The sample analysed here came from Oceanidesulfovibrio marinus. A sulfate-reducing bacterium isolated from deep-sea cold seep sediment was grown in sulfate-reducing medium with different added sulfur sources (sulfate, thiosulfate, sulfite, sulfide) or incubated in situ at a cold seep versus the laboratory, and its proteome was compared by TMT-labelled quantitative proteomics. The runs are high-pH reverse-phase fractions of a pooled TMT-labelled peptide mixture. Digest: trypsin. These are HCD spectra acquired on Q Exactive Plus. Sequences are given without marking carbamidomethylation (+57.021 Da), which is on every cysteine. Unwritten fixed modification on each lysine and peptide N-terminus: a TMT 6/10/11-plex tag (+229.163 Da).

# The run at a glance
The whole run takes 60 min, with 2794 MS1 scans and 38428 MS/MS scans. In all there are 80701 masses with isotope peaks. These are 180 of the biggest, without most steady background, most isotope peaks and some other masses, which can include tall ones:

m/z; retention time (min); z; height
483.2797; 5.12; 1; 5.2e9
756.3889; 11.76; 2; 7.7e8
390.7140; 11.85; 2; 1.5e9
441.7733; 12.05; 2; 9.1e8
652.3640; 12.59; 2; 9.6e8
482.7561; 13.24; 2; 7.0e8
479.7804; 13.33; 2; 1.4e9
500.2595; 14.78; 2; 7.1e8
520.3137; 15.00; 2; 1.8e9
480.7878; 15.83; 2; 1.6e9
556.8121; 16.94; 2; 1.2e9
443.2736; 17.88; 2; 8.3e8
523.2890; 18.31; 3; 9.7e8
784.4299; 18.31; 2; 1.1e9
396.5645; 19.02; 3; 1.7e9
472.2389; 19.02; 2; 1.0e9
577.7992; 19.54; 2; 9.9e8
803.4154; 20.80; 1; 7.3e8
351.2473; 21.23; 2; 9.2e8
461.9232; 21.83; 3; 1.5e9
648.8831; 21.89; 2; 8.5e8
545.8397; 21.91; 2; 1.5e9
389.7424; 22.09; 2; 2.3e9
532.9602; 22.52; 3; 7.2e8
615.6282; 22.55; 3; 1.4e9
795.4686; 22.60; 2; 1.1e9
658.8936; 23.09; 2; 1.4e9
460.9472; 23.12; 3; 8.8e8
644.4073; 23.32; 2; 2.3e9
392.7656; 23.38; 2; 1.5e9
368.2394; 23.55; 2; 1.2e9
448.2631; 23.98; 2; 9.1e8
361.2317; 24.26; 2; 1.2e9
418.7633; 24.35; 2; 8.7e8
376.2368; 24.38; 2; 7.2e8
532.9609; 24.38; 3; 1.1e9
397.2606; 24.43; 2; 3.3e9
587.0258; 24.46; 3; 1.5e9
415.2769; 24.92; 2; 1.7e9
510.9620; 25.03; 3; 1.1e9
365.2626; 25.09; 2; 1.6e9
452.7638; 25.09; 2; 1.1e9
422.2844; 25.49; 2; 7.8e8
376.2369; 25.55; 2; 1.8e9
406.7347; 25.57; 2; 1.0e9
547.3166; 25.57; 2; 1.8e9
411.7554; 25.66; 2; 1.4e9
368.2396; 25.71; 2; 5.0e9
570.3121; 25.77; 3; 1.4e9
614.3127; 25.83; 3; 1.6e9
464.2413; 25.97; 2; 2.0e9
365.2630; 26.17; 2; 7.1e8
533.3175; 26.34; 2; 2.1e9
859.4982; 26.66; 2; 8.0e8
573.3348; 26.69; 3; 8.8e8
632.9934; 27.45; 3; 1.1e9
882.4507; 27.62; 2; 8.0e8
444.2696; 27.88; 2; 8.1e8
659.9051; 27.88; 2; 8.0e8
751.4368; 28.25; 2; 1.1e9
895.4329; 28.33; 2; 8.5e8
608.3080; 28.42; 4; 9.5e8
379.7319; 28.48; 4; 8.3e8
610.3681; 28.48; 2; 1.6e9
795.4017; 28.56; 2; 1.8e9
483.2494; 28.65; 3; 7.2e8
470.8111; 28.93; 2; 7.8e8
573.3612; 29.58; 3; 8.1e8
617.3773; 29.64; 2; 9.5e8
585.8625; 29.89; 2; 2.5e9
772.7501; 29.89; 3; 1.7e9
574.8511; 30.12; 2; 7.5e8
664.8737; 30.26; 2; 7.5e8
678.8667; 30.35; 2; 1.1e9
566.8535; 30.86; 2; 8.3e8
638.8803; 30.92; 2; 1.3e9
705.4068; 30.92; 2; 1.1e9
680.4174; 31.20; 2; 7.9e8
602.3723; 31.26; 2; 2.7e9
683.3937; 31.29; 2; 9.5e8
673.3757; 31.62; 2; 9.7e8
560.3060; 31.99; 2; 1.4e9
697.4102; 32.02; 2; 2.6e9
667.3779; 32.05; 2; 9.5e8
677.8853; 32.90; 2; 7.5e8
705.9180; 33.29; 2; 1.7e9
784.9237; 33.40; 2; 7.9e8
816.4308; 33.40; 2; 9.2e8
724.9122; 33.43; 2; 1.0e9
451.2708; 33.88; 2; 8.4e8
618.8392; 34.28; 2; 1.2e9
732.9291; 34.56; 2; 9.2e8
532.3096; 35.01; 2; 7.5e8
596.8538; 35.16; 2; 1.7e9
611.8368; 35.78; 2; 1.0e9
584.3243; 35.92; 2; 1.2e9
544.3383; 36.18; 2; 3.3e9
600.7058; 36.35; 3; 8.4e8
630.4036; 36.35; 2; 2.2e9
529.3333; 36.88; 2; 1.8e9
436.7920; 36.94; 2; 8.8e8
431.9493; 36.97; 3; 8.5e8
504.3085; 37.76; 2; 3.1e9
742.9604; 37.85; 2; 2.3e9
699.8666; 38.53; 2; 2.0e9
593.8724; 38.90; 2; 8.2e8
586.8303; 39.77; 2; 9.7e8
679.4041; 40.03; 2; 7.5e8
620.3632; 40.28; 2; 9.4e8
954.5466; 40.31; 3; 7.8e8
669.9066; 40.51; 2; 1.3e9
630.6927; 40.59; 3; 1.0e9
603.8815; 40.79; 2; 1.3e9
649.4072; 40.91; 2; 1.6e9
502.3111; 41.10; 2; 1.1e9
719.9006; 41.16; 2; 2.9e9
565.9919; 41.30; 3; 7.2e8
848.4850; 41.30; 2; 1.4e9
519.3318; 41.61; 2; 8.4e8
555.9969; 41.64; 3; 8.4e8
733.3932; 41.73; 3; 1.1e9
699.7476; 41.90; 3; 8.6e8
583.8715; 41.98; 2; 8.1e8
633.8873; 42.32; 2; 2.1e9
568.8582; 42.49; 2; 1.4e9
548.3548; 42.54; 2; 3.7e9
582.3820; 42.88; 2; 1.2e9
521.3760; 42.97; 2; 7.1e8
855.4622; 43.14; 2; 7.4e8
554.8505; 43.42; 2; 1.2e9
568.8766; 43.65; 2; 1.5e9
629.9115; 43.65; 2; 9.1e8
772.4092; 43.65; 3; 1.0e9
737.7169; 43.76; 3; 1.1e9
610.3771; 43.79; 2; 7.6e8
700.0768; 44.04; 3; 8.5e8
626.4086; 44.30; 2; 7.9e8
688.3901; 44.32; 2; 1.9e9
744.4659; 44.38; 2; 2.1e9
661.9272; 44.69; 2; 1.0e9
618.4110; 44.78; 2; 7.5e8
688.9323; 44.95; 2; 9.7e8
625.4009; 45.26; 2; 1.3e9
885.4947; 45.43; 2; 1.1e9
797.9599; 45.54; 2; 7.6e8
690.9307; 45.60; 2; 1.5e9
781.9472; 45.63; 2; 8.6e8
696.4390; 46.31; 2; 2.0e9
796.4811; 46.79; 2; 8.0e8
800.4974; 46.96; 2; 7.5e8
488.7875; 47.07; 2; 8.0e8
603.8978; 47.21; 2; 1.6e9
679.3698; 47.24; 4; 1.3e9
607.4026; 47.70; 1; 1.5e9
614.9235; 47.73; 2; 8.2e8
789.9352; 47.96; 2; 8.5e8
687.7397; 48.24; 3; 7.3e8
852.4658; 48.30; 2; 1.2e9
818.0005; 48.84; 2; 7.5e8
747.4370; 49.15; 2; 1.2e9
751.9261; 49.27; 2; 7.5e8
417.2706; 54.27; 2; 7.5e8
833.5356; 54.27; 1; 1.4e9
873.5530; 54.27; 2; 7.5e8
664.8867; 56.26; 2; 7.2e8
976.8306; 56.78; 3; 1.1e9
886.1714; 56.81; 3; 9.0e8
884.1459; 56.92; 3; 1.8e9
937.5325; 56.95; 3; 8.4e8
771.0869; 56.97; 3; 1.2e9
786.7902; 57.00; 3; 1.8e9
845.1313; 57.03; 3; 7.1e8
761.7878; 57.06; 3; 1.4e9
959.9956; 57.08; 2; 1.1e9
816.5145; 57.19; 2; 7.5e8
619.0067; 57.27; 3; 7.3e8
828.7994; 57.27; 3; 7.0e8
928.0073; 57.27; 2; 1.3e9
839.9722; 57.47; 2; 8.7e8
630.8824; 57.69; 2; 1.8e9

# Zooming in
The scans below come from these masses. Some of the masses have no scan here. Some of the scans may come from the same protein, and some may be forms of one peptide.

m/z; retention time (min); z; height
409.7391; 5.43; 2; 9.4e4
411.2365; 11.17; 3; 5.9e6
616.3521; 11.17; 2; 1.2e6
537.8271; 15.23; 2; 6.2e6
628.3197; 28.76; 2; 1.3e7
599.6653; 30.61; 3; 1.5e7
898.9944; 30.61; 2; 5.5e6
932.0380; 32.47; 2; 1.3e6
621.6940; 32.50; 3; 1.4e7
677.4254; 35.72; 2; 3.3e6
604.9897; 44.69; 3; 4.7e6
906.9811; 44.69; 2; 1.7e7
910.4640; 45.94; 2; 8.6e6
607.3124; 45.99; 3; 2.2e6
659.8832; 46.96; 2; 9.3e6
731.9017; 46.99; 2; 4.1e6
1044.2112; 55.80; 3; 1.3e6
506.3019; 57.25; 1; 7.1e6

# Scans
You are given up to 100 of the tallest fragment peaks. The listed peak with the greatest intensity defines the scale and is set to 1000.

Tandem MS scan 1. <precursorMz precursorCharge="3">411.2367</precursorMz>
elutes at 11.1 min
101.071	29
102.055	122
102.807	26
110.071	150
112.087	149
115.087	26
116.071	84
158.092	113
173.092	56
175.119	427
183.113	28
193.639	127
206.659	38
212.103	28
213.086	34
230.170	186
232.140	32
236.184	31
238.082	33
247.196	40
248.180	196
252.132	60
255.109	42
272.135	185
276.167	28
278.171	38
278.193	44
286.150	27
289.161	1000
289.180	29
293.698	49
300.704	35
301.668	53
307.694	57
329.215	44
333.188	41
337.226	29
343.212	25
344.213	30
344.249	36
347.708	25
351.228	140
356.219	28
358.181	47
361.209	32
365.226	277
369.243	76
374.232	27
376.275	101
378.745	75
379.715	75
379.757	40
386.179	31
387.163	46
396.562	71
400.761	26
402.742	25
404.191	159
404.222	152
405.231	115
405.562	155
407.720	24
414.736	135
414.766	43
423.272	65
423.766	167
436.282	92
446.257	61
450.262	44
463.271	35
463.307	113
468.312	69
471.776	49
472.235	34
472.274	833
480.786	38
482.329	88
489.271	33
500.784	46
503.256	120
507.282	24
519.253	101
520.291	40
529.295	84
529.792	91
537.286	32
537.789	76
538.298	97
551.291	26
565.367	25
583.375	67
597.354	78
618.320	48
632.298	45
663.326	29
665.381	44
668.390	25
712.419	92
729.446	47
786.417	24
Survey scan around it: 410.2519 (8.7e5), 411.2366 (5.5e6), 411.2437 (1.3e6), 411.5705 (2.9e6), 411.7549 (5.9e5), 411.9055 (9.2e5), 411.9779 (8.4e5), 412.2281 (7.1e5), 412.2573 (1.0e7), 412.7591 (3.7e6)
Annotation:
y1 +R: 175.119
y2 +G: 232.140
y3 +T: 333.188
y4 +A: 404.222
y5 +D: 519.253
y6 +V: 618.320
b1++ +R: 193.639
b3++ +VE: 307.694
b6++ +VDA: 450.262
b7++ +T: 500.784
b8++ +G: 529.295
y1-NH3: 158.092
b2-NH3: 468.312
b3-NH3: 597.354
b8-H2O++: 520.291
precursor-H2O+++: 405.231
precursor-NH3+++: 405.562
E immonium: 102.055
R-NH3 immonium: 112.087
whole tag: 230.170
b8++ isotope: 529.792
Candidate peptides:
1. RVEVDATGR: confident

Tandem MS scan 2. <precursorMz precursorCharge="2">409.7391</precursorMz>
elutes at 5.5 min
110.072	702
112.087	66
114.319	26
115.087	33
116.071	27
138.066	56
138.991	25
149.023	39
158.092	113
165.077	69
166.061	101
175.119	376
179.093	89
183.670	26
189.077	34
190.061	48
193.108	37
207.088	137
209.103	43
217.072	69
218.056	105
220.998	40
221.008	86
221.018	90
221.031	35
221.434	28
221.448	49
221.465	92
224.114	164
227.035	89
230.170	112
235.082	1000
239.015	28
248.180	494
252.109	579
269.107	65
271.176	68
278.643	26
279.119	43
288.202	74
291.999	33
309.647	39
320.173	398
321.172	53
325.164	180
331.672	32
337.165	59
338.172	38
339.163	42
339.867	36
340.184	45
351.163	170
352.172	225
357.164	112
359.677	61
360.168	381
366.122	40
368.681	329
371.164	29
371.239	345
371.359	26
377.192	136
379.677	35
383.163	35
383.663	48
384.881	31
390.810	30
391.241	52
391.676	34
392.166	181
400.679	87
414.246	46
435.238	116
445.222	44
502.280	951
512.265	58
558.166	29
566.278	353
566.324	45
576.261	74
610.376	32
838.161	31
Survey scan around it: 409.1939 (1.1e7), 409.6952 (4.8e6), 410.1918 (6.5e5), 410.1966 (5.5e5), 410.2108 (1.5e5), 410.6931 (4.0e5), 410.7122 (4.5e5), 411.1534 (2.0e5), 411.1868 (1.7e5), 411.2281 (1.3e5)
Annotation: none made
Candidate peptides: unidentified

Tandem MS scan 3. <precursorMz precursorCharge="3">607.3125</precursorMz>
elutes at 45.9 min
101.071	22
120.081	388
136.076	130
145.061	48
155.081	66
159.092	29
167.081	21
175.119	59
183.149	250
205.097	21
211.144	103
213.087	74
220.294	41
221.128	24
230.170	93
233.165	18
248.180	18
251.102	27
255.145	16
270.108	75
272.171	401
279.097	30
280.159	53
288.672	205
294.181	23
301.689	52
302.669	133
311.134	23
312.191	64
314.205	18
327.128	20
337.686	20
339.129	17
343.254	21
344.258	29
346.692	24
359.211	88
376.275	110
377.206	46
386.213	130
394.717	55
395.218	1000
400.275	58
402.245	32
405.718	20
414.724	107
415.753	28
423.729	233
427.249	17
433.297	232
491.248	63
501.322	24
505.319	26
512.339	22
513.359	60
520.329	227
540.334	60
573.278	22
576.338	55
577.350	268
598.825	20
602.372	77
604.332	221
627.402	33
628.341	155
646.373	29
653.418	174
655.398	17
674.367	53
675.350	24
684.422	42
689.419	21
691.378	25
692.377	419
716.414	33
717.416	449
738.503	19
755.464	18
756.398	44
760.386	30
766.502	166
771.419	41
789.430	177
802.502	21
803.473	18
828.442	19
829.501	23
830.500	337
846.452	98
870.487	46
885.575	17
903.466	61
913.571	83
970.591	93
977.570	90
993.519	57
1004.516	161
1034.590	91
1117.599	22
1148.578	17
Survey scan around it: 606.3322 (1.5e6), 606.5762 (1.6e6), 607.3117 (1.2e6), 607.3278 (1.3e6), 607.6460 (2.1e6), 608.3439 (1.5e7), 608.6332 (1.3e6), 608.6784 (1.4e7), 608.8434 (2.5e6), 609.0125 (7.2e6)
Annotation:
y1 +R: 175.119
y2 +P: 272.171
y4 +WD: 573.278
b2 +GI: 400.275
b3 +L: 513.359
b4 +N: 627.402
b5 +G: 684.422
b6 +A: 755.464
b7 +D: 870.487
b9 +YD: 1148.578
y2-NH3: 255.145
Y immonium: 136.076
W immonium: 159.092
whole tag: 230.170
Candidate peptides:
1. GILNGADYDVWDPR: probable

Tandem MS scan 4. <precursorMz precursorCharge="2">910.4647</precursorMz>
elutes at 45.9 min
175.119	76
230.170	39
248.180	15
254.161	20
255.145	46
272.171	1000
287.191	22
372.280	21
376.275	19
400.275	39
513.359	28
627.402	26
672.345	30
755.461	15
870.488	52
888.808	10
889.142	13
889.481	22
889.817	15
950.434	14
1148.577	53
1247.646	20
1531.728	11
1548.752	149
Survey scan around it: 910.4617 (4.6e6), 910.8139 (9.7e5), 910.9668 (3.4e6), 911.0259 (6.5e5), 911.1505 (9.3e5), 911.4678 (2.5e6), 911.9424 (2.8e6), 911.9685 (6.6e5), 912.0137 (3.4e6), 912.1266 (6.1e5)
Same neutral mass as scan 3, in a different charge state and at about the same time. The peaks in common include scan 3's b2, b3, b4, b6, b7, b9, y1 and y2.
Annotation:
y1 +R: 175.119
y2 +P: 272.171
y5 +VWD: 672.345
y7 +YD: 950.434
b1 +G: 287.191
b2 +I: 400.275
b3 +L: 513.359
b4 +N: 627.402
b6 +GA: 755.461
b7 +D: 870.488
b9 +YD: 1148.577
b10 +V: 1247.646
b12 +WD: 1548.752
y2-H2O: 254.161
y2-NH3: 255.145
b12-NH3: 1531.728
a2: 372.280
whole tag: 230.170
Candidate peptides:
1. GILNGADYDVWDPR: confident

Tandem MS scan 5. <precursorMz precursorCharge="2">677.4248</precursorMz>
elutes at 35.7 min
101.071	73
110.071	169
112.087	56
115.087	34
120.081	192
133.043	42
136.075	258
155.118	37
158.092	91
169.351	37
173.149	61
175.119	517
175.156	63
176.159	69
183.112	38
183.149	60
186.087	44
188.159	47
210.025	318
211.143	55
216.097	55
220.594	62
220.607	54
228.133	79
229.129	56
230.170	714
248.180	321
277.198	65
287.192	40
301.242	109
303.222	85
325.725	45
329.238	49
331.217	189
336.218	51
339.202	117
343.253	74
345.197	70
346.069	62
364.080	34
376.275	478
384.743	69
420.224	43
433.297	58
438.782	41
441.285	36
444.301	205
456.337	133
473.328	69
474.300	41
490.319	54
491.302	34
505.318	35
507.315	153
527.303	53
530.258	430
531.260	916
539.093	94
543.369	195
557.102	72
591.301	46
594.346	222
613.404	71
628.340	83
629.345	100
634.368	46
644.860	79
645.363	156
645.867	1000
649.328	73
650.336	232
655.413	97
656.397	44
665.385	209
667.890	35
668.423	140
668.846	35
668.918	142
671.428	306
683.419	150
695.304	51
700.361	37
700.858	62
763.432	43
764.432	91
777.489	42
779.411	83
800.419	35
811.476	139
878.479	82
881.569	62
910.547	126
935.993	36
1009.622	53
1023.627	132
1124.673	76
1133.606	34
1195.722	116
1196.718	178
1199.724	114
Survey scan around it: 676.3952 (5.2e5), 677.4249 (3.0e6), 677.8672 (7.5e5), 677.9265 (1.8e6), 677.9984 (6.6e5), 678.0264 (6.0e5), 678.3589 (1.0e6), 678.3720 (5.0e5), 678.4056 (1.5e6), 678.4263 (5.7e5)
Annotation:
y1 +R: 175.119
y6: 683.419
y7 +Q: 811.476
y8 +V: 910.547
y9 +L: 1023.627
b1 +T: 331.217
b2 +L: 444.301
b3 +V: 543.369
b4 +Q: 671.428
b6 +PL: 881.569
b7 +Q: 1009.622
y1-NH3: 158.092
y2-NH3: 229.129
a1: 303.222
precursor-H2O++: 668.423
internal QPL: 339.202
Q immonium: 101.071
R-NH3 immonium: 112.087
whole tag: 230.170
Candidate peptides:
1. TLVQPLQVAR: confident

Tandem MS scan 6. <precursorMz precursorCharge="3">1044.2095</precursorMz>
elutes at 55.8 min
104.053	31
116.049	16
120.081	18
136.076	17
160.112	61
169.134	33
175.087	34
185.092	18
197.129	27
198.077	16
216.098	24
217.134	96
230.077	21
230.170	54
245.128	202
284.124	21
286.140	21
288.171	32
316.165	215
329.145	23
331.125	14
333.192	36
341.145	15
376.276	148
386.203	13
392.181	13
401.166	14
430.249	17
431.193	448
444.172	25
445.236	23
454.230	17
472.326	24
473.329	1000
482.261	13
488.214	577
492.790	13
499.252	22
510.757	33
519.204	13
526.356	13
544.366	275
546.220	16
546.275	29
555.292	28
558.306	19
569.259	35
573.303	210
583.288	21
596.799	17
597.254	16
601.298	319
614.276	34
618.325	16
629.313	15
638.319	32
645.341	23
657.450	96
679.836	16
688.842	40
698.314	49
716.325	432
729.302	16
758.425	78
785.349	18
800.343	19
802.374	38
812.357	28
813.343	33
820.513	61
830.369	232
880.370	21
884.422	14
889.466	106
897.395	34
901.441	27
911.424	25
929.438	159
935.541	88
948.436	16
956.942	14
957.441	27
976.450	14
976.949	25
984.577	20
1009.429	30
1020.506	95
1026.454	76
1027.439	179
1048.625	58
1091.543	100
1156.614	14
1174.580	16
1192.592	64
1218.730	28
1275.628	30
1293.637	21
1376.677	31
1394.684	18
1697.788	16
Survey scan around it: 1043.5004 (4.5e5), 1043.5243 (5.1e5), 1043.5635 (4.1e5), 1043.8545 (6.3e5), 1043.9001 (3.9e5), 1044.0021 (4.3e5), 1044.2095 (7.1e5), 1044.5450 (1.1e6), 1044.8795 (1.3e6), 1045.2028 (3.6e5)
Annotation: none made
Candidate peptides: unidentified

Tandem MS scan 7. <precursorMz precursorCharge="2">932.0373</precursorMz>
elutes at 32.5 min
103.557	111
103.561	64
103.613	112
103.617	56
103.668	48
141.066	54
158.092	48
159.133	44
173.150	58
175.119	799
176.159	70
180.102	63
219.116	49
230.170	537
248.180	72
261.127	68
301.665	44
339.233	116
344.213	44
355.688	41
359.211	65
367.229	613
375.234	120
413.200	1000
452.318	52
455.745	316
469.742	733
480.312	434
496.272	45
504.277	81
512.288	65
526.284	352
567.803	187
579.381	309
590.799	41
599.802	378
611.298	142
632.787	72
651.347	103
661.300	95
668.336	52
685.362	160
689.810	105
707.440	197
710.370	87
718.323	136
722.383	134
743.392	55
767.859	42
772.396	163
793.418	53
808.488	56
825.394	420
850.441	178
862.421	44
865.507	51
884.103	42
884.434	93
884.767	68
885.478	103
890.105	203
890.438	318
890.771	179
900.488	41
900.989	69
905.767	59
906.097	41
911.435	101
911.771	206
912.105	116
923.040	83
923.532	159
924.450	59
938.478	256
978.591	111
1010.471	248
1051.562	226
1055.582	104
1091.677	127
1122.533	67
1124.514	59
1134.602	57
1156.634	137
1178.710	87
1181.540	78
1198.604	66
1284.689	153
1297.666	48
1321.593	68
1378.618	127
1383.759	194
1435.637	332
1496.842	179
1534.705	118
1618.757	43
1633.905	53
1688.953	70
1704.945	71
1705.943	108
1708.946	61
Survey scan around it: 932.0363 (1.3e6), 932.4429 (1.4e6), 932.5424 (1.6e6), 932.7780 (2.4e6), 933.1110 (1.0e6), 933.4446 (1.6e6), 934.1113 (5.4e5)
Annotation:
y1 +R: 175.119
y6: 685.362
y7 +S: 772.396
y8 +I: 885.478
y10 +GI: 1055.582
y11 +T: 1156.634
y12 +Q: 1284.689
y13 +V: 1383.759
y14 +L: 1496.842
b1 +H: 367.229
b2 +L: 480.312
b3 +V: 579.381
b4 +Q: 707.440
b5 +T: 808.488
b6 +G: 865.507
b7 +I: 978.591
b8 +I: 1091.677
b9 +S: 1178.710
b14: 1688.953
y1-NH3: 158.092
y6-NH3: 668.336
a1: 339.233
a2: 452.318
whole tag: 230.170
Candidate peptides:
1. HLVQTGIISPGQLDR: confident

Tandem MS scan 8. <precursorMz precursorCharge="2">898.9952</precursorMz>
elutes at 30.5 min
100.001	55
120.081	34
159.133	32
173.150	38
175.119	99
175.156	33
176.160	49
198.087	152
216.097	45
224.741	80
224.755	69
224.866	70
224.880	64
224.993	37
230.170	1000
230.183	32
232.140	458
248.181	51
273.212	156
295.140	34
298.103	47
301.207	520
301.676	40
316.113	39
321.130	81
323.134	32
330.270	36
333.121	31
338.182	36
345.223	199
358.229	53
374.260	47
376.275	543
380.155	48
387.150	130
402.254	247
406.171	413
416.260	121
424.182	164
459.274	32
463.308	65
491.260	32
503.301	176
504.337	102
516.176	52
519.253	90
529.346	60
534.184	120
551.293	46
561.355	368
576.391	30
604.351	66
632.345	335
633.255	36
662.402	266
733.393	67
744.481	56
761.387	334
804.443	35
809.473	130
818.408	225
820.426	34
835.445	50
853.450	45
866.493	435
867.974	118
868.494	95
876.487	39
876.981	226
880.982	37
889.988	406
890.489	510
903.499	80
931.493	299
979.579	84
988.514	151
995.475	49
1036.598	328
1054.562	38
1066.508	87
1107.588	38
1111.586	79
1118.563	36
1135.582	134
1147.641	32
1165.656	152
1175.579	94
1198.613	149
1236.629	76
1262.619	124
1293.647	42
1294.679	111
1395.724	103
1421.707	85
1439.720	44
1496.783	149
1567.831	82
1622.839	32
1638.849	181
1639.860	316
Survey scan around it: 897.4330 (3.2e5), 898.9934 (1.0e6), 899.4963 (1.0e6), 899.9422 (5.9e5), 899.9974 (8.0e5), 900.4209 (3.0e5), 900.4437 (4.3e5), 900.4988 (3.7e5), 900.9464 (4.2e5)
Annotation:
y1 +K: 376.275
y2 +Q: 504.337
y3 +G: 561.355
y4 +T: 662.402
y5 +F: 809.473
y6 +G: 866.493
y7 +L: 979.579
y8 +G: 1036.598
y10 +EE: 1294.679
y11 +T: 1395.724
y12 +T: 1496.783
b1 +A: 301.207
b2 +T: 402.254
b3 +T: 503.301
b4 +E: 632.345
b5 +E: 761.387
b6 +G: 818.408
b7 +L: 931.493
b8 +G: 988.514
b9 +F: 1135.582
b10 +T: 1236.629
b11 +G: 1293.647
b12 +Q: 1421.707
a1: 273.212
a2: 374.260
a4: 604.351
a5: 733.393
a7: 903.499
a9: 1107.588
precursor-H2O++: 889.988
internal EEG-H2O: 298.103
internal EEG: 316.113
F immonium: 120.081
whole tag: 230.170
precursor-H2O++ isotope: 890.489
Candidate peptides:
1. ATTEEGLGFTGQK: confident

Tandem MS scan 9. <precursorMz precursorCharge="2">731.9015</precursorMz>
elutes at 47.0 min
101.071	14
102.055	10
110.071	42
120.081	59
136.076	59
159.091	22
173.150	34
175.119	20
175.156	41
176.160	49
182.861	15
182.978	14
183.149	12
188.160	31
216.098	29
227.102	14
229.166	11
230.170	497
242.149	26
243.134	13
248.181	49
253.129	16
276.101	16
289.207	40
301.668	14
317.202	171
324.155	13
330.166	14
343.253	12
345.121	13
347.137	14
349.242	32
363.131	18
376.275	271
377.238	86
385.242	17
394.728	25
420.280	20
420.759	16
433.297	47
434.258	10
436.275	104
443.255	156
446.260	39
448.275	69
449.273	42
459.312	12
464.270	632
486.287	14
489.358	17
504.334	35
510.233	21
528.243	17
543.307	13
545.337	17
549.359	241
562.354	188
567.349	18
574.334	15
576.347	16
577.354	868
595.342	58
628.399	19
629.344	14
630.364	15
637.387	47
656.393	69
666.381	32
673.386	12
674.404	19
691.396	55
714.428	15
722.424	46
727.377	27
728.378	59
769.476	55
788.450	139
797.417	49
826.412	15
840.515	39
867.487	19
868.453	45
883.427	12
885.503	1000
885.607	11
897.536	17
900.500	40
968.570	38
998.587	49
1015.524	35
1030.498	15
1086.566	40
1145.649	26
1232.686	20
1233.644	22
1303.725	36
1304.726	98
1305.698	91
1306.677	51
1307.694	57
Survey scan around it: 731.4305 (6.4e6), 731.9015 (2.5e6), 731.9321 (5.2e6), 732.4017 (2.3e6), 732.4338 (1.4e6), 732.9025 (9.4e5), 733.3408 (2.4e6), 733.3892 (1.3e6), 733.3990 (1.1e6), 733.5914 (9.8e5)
Annotation:
y1 +K: 376.275
y2 +G: 433.297
y4 +GF: 637.387
y5 +C: 797.417
y6 +A: 868.453
y7 +F: 1015.524
y8 +A: 1086.566
b1 +F: 377.238
b2 +A: 448.275
b3 +F: 595.342
b4 +A: 666.381
b5 +C: 826.412
b6 +G: 883.427
b7 +F: 1030.498
y3-H2O: 562.354
a1: 349.242
a2: 420.280
a3: 567.349
F immonium: 120.081
whole tag: 230.170
Candidate peptides:
1. FAFACGFGK: probable

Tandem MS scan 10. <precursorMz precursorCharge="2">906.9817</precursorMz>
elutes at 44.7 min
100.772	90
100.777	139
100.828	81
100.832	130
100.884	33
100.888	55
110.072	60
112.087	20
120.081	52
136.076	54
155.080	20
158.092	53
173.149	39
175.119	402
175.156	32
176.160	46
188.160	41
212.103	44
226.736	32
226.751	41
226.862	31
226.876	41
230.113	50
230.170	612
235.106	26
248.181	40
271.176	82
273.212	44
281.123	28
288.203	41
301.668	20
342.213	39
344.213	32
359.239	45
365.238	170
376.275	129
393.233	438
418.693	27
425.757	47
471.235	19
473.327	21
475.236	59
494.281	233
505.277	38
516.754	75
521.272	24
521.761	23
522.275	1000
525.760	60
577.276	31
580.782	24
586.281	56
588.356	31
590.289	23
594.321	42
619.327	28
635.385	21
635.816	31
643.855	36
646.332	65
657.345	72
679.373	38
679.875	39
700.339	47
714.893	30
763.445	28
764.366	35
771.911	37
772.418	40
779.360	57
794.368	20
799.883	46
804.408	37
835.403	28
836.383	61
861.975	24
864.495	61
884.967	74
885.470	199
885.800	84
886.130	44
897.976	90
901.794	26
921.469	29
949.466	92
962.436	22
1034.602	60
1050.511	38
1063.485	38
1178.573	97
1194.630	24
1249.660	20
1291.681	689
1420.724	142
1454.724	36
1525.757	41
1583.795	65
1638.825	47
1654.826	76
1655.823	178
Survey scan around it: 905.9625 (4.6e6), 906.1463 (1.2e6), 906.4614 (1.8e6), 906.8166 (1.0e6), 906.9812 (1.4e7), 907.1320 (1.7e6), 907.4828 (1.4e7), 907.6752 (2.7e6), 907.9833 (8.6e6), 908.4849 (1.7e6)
Annotation:
y1 +R: 175.119
y2 +L: 288.203
y3 +A: 359.239
y5 +IY: 635.385
y6 +Q: 763.445
y7 +T: 864.495
y9 +GL: 1034.602
y10 +C: 1194.630
y12 +EP: 1420.724
b1 +Y: 393.233
b2 +E: 522.275
b3 +P: 619.327
b4 +C: 779.360
b5 +G: 836.383
b6 +L: 949.466
b7 +T: 1050.511
b8 +Q: 1178.573
b10 +IY: 1454.724
b11 +A: 1525.757
b12 +L: 1638.825
y1-NH3: 158.092
y2-NH3: 271.176
y3-NH3: 342.213
y4-NH3: 505.277
a1: 365.238
a2: 494.281
a6: 921.469
precursor-H2O++: 897.976
internal TQ-H2O: 212.103
internal TQ: 230.113
internal YA: 235.106
R-NH3 immonium: 112.087
Y immonium: 136.076
whole tag: 230.170
Candidate peptides:
1. YEPCGLTQIYALR: confident

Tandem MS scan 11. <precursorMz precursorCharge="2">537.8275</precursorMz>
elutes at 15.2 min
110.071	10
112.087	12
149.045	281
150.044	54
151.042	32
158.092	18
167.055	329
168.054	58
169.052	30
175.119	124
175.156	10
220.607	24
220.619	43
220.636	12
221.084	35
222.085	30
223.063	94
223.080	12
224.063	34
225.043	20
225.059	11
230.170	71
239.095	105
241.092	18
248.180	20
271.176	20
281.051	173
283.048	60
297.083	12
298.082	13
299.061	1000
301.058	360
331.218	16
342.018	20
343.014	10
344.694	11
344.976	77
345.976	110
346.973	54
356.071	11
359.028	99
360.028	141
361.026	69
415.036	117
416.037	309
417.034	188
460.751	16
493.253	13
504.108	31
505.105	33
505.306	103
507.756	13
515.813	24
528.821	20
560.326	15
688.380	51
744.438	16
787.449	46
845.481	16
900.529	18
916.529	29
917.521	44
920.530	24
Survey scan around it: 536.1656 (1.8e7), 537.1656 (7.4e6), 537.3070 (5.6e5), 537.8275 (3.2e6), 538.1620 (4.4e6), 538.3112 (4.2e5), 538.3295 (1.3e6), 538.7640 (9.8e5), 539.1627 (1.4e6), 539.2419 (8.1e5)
Annotation:
y1 +R: 175.119
y7: 744.438
b1 +T: 331.218
b4 +GTA: 560.326
b5 +Q: 688.380
b6 +V: 787.449
b7 +I: 900.529
y1-NH3: 158.092
y2-NH3: 271.176
precursor-H2O++: 528.821
R-NH3 immonium: 112.087
whole tag: 230.170
Candidate peptides:
1. TGTAQVIR: likely

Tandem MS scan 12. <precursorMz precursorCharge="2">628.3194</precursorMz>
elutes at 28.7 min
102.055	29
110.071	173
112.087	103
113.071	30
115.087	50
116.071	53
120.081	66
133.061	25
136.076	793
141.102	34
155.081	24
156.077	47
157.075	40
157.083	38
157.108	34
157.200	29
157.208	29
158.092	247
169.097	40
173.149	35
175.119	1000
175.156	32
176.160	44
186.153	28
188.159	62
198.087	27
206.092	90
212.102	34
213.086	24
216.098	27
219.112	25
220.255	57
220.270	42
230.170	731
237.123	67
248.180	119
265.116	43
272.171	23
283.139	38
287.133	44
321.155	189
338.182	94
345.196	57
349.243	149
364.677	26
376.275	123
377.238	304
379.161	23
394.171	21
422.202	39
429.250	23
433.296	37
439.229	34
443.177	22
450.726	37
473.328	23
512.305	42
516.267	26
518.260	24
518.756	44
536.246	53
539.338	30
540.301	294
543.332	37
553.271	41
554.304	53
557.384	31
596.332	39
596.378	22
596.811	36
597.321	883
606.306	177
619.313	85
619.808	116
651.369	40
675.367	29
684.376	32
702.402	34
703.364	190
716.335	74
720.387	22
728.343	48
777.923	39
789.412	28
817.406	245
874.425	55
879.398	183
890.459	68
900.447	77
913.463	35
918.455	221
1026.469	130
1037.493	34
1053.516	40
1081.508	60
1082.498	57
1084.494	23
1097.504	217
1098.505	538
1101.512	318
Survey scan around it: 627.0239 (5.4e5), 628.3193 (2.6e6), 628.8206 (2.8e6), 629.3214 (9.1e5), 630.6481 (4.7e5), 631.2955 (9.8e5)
Annotation:
y1 +R: 175.119
y2 +Y: 338.182
y3 +T: 439.229
y4 +N: 553.271
y5 +Y: 716.335
y6 +Y: 879.398
b1 +F: 377.238
b2 +Y: 540.301
b3 +Y: 703.364
b4 +N: 817.406
b5 +T: 918.455
b6 +Y: 1081.508
y1-H2O: 157.108
y1-NH3: 158.092
y2-NH3: 321.155
y3-NH3: 422.202
y4-NH3: 536.246
b5-H2O: 900.447
a1: 349.243
a2: 512.305
a3: 675.367
a4: 789.412
a5: 890.459
a6: 1053.516
precursor-H2O++: 619.313
precursor-NH3++: 619.808
internal NT-H2O: 198.087
internal NT: 216.098
internal TY-CO: 237.123
internal TY: 265.116
internal YNT: 379.161
R-NH3 immonium: 112.087
F immonium: 120.081
Y immonium: 136.076
whole tag: 230.170
Candidate peptides:
1. FYYNTYR: confident

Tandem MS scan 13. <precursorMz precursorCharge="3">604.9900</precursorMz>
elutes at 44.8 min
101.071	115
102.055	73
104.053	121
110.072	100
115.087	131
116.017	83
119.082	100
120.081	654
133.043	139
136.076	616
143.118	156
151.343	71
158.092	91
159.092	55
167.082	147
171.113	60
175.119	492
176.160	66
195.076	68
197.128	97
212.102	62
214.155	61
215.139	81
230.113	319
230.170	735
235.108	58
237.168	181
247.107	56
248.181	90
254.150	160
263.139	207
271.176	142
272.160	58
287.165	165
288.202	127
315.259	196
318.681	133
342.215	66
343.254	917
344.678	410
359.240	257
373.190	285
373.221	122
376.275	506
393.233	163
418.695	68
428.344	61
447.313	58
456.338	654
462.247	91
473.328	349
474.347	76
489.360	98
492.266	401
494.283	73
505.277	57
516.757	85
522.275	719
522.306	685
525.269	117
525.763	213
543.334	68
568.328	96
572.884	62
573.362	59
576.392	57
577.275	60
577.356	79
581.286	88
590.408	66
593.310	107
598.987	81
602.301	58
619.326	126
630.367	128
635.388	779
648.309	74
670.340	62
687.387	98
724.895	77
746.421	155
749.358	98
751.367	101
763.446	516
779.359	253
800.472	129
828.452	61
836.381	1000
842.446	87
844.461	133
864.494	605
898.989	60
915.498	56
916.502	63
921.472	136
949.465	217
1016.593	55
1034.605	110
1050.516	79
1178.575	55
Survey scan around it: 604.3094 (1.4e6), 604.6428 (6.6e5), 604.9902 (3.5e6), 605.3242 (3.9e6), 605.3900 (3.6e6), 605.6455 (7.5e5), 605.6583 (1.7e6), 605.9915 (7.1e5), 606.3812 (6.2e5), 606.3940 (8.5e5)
Same neutral mass as scan 10, in a different charge state and at about the same time. Recurring here: that scan's b8, y1, y2, y3, y5, y6, y7 and y9.
Annotation:
y1 +R: 175.119
y2 +L: 288.202
y3 +A: 359.240
y4 +Y: 522.306
y5 +I: 635.388
y6 +Q: 763.446
y7 +T: 864.494
y9 +GL: 1034.605
b1 +Y: 393.233
b2 +E: 522.275
b3 +P: 619.326
b4 +C: 779.359
b5 +G: 836.381
b6 +L: 949.465
b7 +T: 1050.516
b8 +Q: 1178.575
y1-NH3: 158.092
y2-NH3: 271.176
y3-NH3: 342.215
y4-NH3: 505.277
y6-NH3: 746.421
y9-H2O: 1016.593
a2: 494.283
a4: 751.367
a6: 921.472
precursor-H2O+++: 598.987
internal GLT-H2O: 254.150
internal GLT: 272.160
Q immonium: 101.071
E immonium: 102.055
C(cam) immonium: 133.043
Y immonium: 136.076
whole tag: 230.170
Candidate peptides:
1. YEPCGLTQIYALR: confident

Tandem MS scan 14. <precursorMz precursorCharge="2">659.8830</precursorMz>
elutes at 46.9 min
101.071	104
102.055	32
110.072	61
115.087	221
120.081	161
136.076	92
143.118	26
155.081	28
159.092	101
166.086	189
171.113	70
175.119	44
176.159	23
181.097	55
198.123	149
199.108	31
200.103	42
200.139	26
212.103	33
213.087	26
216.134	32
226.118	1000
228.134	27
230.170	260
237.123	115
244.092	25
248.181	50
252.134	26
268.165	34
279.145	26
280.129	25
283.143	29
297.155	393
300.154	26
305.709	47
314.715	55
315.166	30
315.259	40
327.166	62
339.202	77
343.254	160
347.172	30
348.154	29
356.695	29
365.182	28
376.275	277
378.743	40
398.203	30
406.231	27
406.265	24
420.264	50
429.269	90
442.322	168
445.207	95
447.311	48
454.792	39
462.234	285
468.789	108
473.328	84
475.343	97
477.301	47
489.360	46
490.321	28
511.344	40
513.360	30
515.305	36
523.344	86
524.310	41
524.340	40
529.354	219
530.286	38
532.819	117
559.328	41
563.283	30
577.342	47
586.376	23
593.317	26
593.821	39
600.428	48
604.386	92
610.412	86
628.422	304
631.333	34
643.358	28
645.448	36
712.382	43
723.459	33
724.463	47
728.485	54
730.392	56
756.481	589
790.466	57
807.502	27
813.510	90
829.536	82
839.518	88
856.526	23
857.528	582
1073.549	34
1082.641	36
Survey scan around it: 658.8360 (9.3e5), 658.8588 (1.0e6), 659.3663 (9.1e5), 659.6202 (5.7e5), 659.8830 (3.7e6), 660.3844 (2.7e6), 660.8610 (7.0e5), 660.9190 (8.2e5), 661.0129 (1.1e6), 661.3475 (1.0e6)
Annotation:
y1 +F: 166.086
y2 +A: 237.123
y3 +Q: 365.182
y4 +P: 462.234
y5 +T: 563.283
b1 +L: 343.254
b2 +V: 442.322
b3 +S: 529.354
b4 +V: 628.422
b5 +Q: 756.481
b6 +T: 857.528
b8 +PQ: 1082.641
y3-H2O: 347.172
y3-NH3: 348.154
y4-NH3: 445.207
b3-H2O: 511.344
b4-H2O: 610.412
b6-H2O: 839.518
a1: 315.259
a4: 600.428
a5: 728.485
a6: 829.536
internal PQA: 297.155
internal SVQ: 315.166
internal QTP: 327.166
internal TPQA: 398.203
Q immonium: 101.071
F immonium: 120.081
whole tag: 230.170
Candidate peptides:
1. LVSVQTPQAF: confident

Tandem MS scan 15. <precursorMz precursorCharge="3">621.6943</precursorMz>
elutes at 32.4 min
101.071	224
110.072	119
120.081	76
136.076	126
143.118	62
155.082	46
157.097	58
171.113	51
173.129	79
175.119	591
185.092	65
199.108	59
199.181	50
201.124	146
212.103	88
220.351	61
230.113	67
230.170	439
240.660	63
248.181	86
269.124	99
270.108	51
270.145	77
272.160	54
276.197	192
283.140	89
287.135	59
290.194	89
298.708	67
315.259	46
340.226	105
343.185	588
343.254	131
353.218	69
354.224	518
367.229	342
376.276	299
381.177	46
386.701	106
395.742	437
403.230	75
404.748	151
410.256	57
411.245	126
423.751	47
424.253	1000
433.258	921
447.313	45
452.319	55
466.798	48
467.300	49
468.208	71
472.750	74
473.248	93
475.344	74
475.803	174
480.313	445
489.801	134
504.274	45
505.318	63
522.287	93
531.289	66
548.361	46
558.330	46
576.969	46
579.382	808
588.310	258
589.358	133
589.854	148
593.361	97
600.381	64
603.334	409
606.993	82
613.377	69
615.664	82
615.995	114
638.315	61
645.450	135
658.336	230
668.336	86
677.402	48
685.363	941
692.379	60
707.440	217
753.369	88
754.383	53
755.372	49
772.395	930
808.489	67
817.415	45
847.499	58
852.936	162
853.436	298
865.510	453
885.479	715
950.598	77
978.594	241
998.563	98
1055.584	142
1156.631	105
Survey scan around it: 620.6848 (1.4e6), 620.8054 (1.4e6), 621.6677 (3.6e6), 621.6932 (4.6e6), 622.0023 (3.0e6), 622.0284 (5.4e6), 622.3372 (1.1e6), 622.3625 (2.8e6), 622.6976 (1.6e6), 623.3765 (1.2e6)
Same neutral mass as scan 7, in a different charge state and at about the same time. Shared peaks include that scan's b6, b7, y1, y6, y7, y8, y10 and y11.
Annotation:
y1 +R: 175.119
y3 +LD: 403.230
y4 +Q: 531.289
y5 +G: 588.310
y6 +P: 685.363
y6++: 343.185
y7 +S: 772.395
y7++: 386.701
y8 +I: 885.479
y9 +I: 998.563
y10 +G: 1055.584
y11 +T: 1156.631
y13++ +VQ: 692.379
b1 +H: 367.229
b2 +L: 480.313
b2++: 240.660
b3 +V: 579.382
b3++: 290.194
b4 +Q: 707.440
b4++: 354.224
b5 +T: 808.489
b5++: 404.748
b6 +G: 865.510
b6++: 433.258
b7 +I: 978.594
b7++: 489.801
b9++ +IS: 589.854
y6-NH3: 668.336
y7-H2O: 754.383
y7-NH3: 755.372
b5-H2O++: 395.742
b6-H2O: 847.499
b6-H2O++: 424.253
a2: 452.319
a7: 950.598
internal GI-CO: 143.118
internal PG: 155.082
internal SP-CO: 157.097
internal GI: 171.113
internal IS-CO: 173.129
internal SP: 185.092
internal IS: 201.124
internal QT-H2O: 212.103
internal QT: 230.113
internal QTG-H2O: 269.124
internal TGI: 272.160
internal PGQ: 283.140
internal QTG: 287.135
Q immonium: 101.071
H immonium: 110.072
whole tag: 230.170
Candidate peptides:
1. HLVQTGIISPGQLDR: confident

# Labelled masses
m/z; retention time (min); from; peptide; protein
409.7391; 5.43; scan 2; unknown; -
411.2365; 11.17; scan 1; RVEVDATGR; mrdA
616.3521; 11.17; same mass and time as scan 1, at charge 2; RVEVDATGR; mrdA
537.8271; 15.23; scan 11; TGTAQVIR (uncertain); mrdA, if the peptide is right
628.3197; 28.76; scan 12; FYYNTYR; glgA
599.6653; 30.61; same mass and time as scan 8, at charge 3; ATTEEGLGFTGQK; ispD
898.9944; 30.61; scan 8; ATTEEGLGFTGQK; ispD
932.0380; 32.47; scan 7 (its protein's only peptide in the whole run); HLVQTGIISPGQLDR; Uncharacterized protein (A0ABX6NLI5) (rests on one peptide)
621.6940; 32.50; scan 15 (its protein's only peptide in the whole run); HLVQTGIISPGQLDR; Uncharacterized protein (A0ABX6NLI5) (rests on one peptide)
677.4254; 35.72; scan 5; TLVQPLQVAR; mrdA
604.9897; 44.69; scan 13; YEPCGLTQIYALR; glgA
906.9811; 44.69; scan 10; YEPCGLTQIYALR; glgA
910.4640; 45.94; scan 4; GILNGADYDVWDPR; glgA
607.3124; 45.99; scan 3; GILNGADYDVWDPR; glgA
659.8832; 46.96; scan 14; LVSVQTPQAF; ispD
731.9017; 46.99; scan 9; FAFACGFGK; mrdA
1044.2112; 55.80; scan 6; unknown; -
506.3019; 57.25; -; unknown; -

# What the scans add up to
- Scans 1, 5 and 9: 3 peptides of Penicillin-binding protein 2 (mrdA, A0A6M4XAS8). These scans cover residues 218-226, 397-405 and 448-457 of its 601 residues. Scan 11 may belong here too.
- Scans 3, 4, 10, 12 and 13: 3 peptides of Glycogen synthase (glgA, A0ABX6NBJ3). These scans cover residues 101-107, 253-266 and 387-399 of its 486 residues.
- Scans 8 and 14: 2 peptides of Bifunctional enzyme IspD/IspF (ispD, A0ABX6NCE0). These scans cover residues 166-175 and 367-379 of its 394 residues.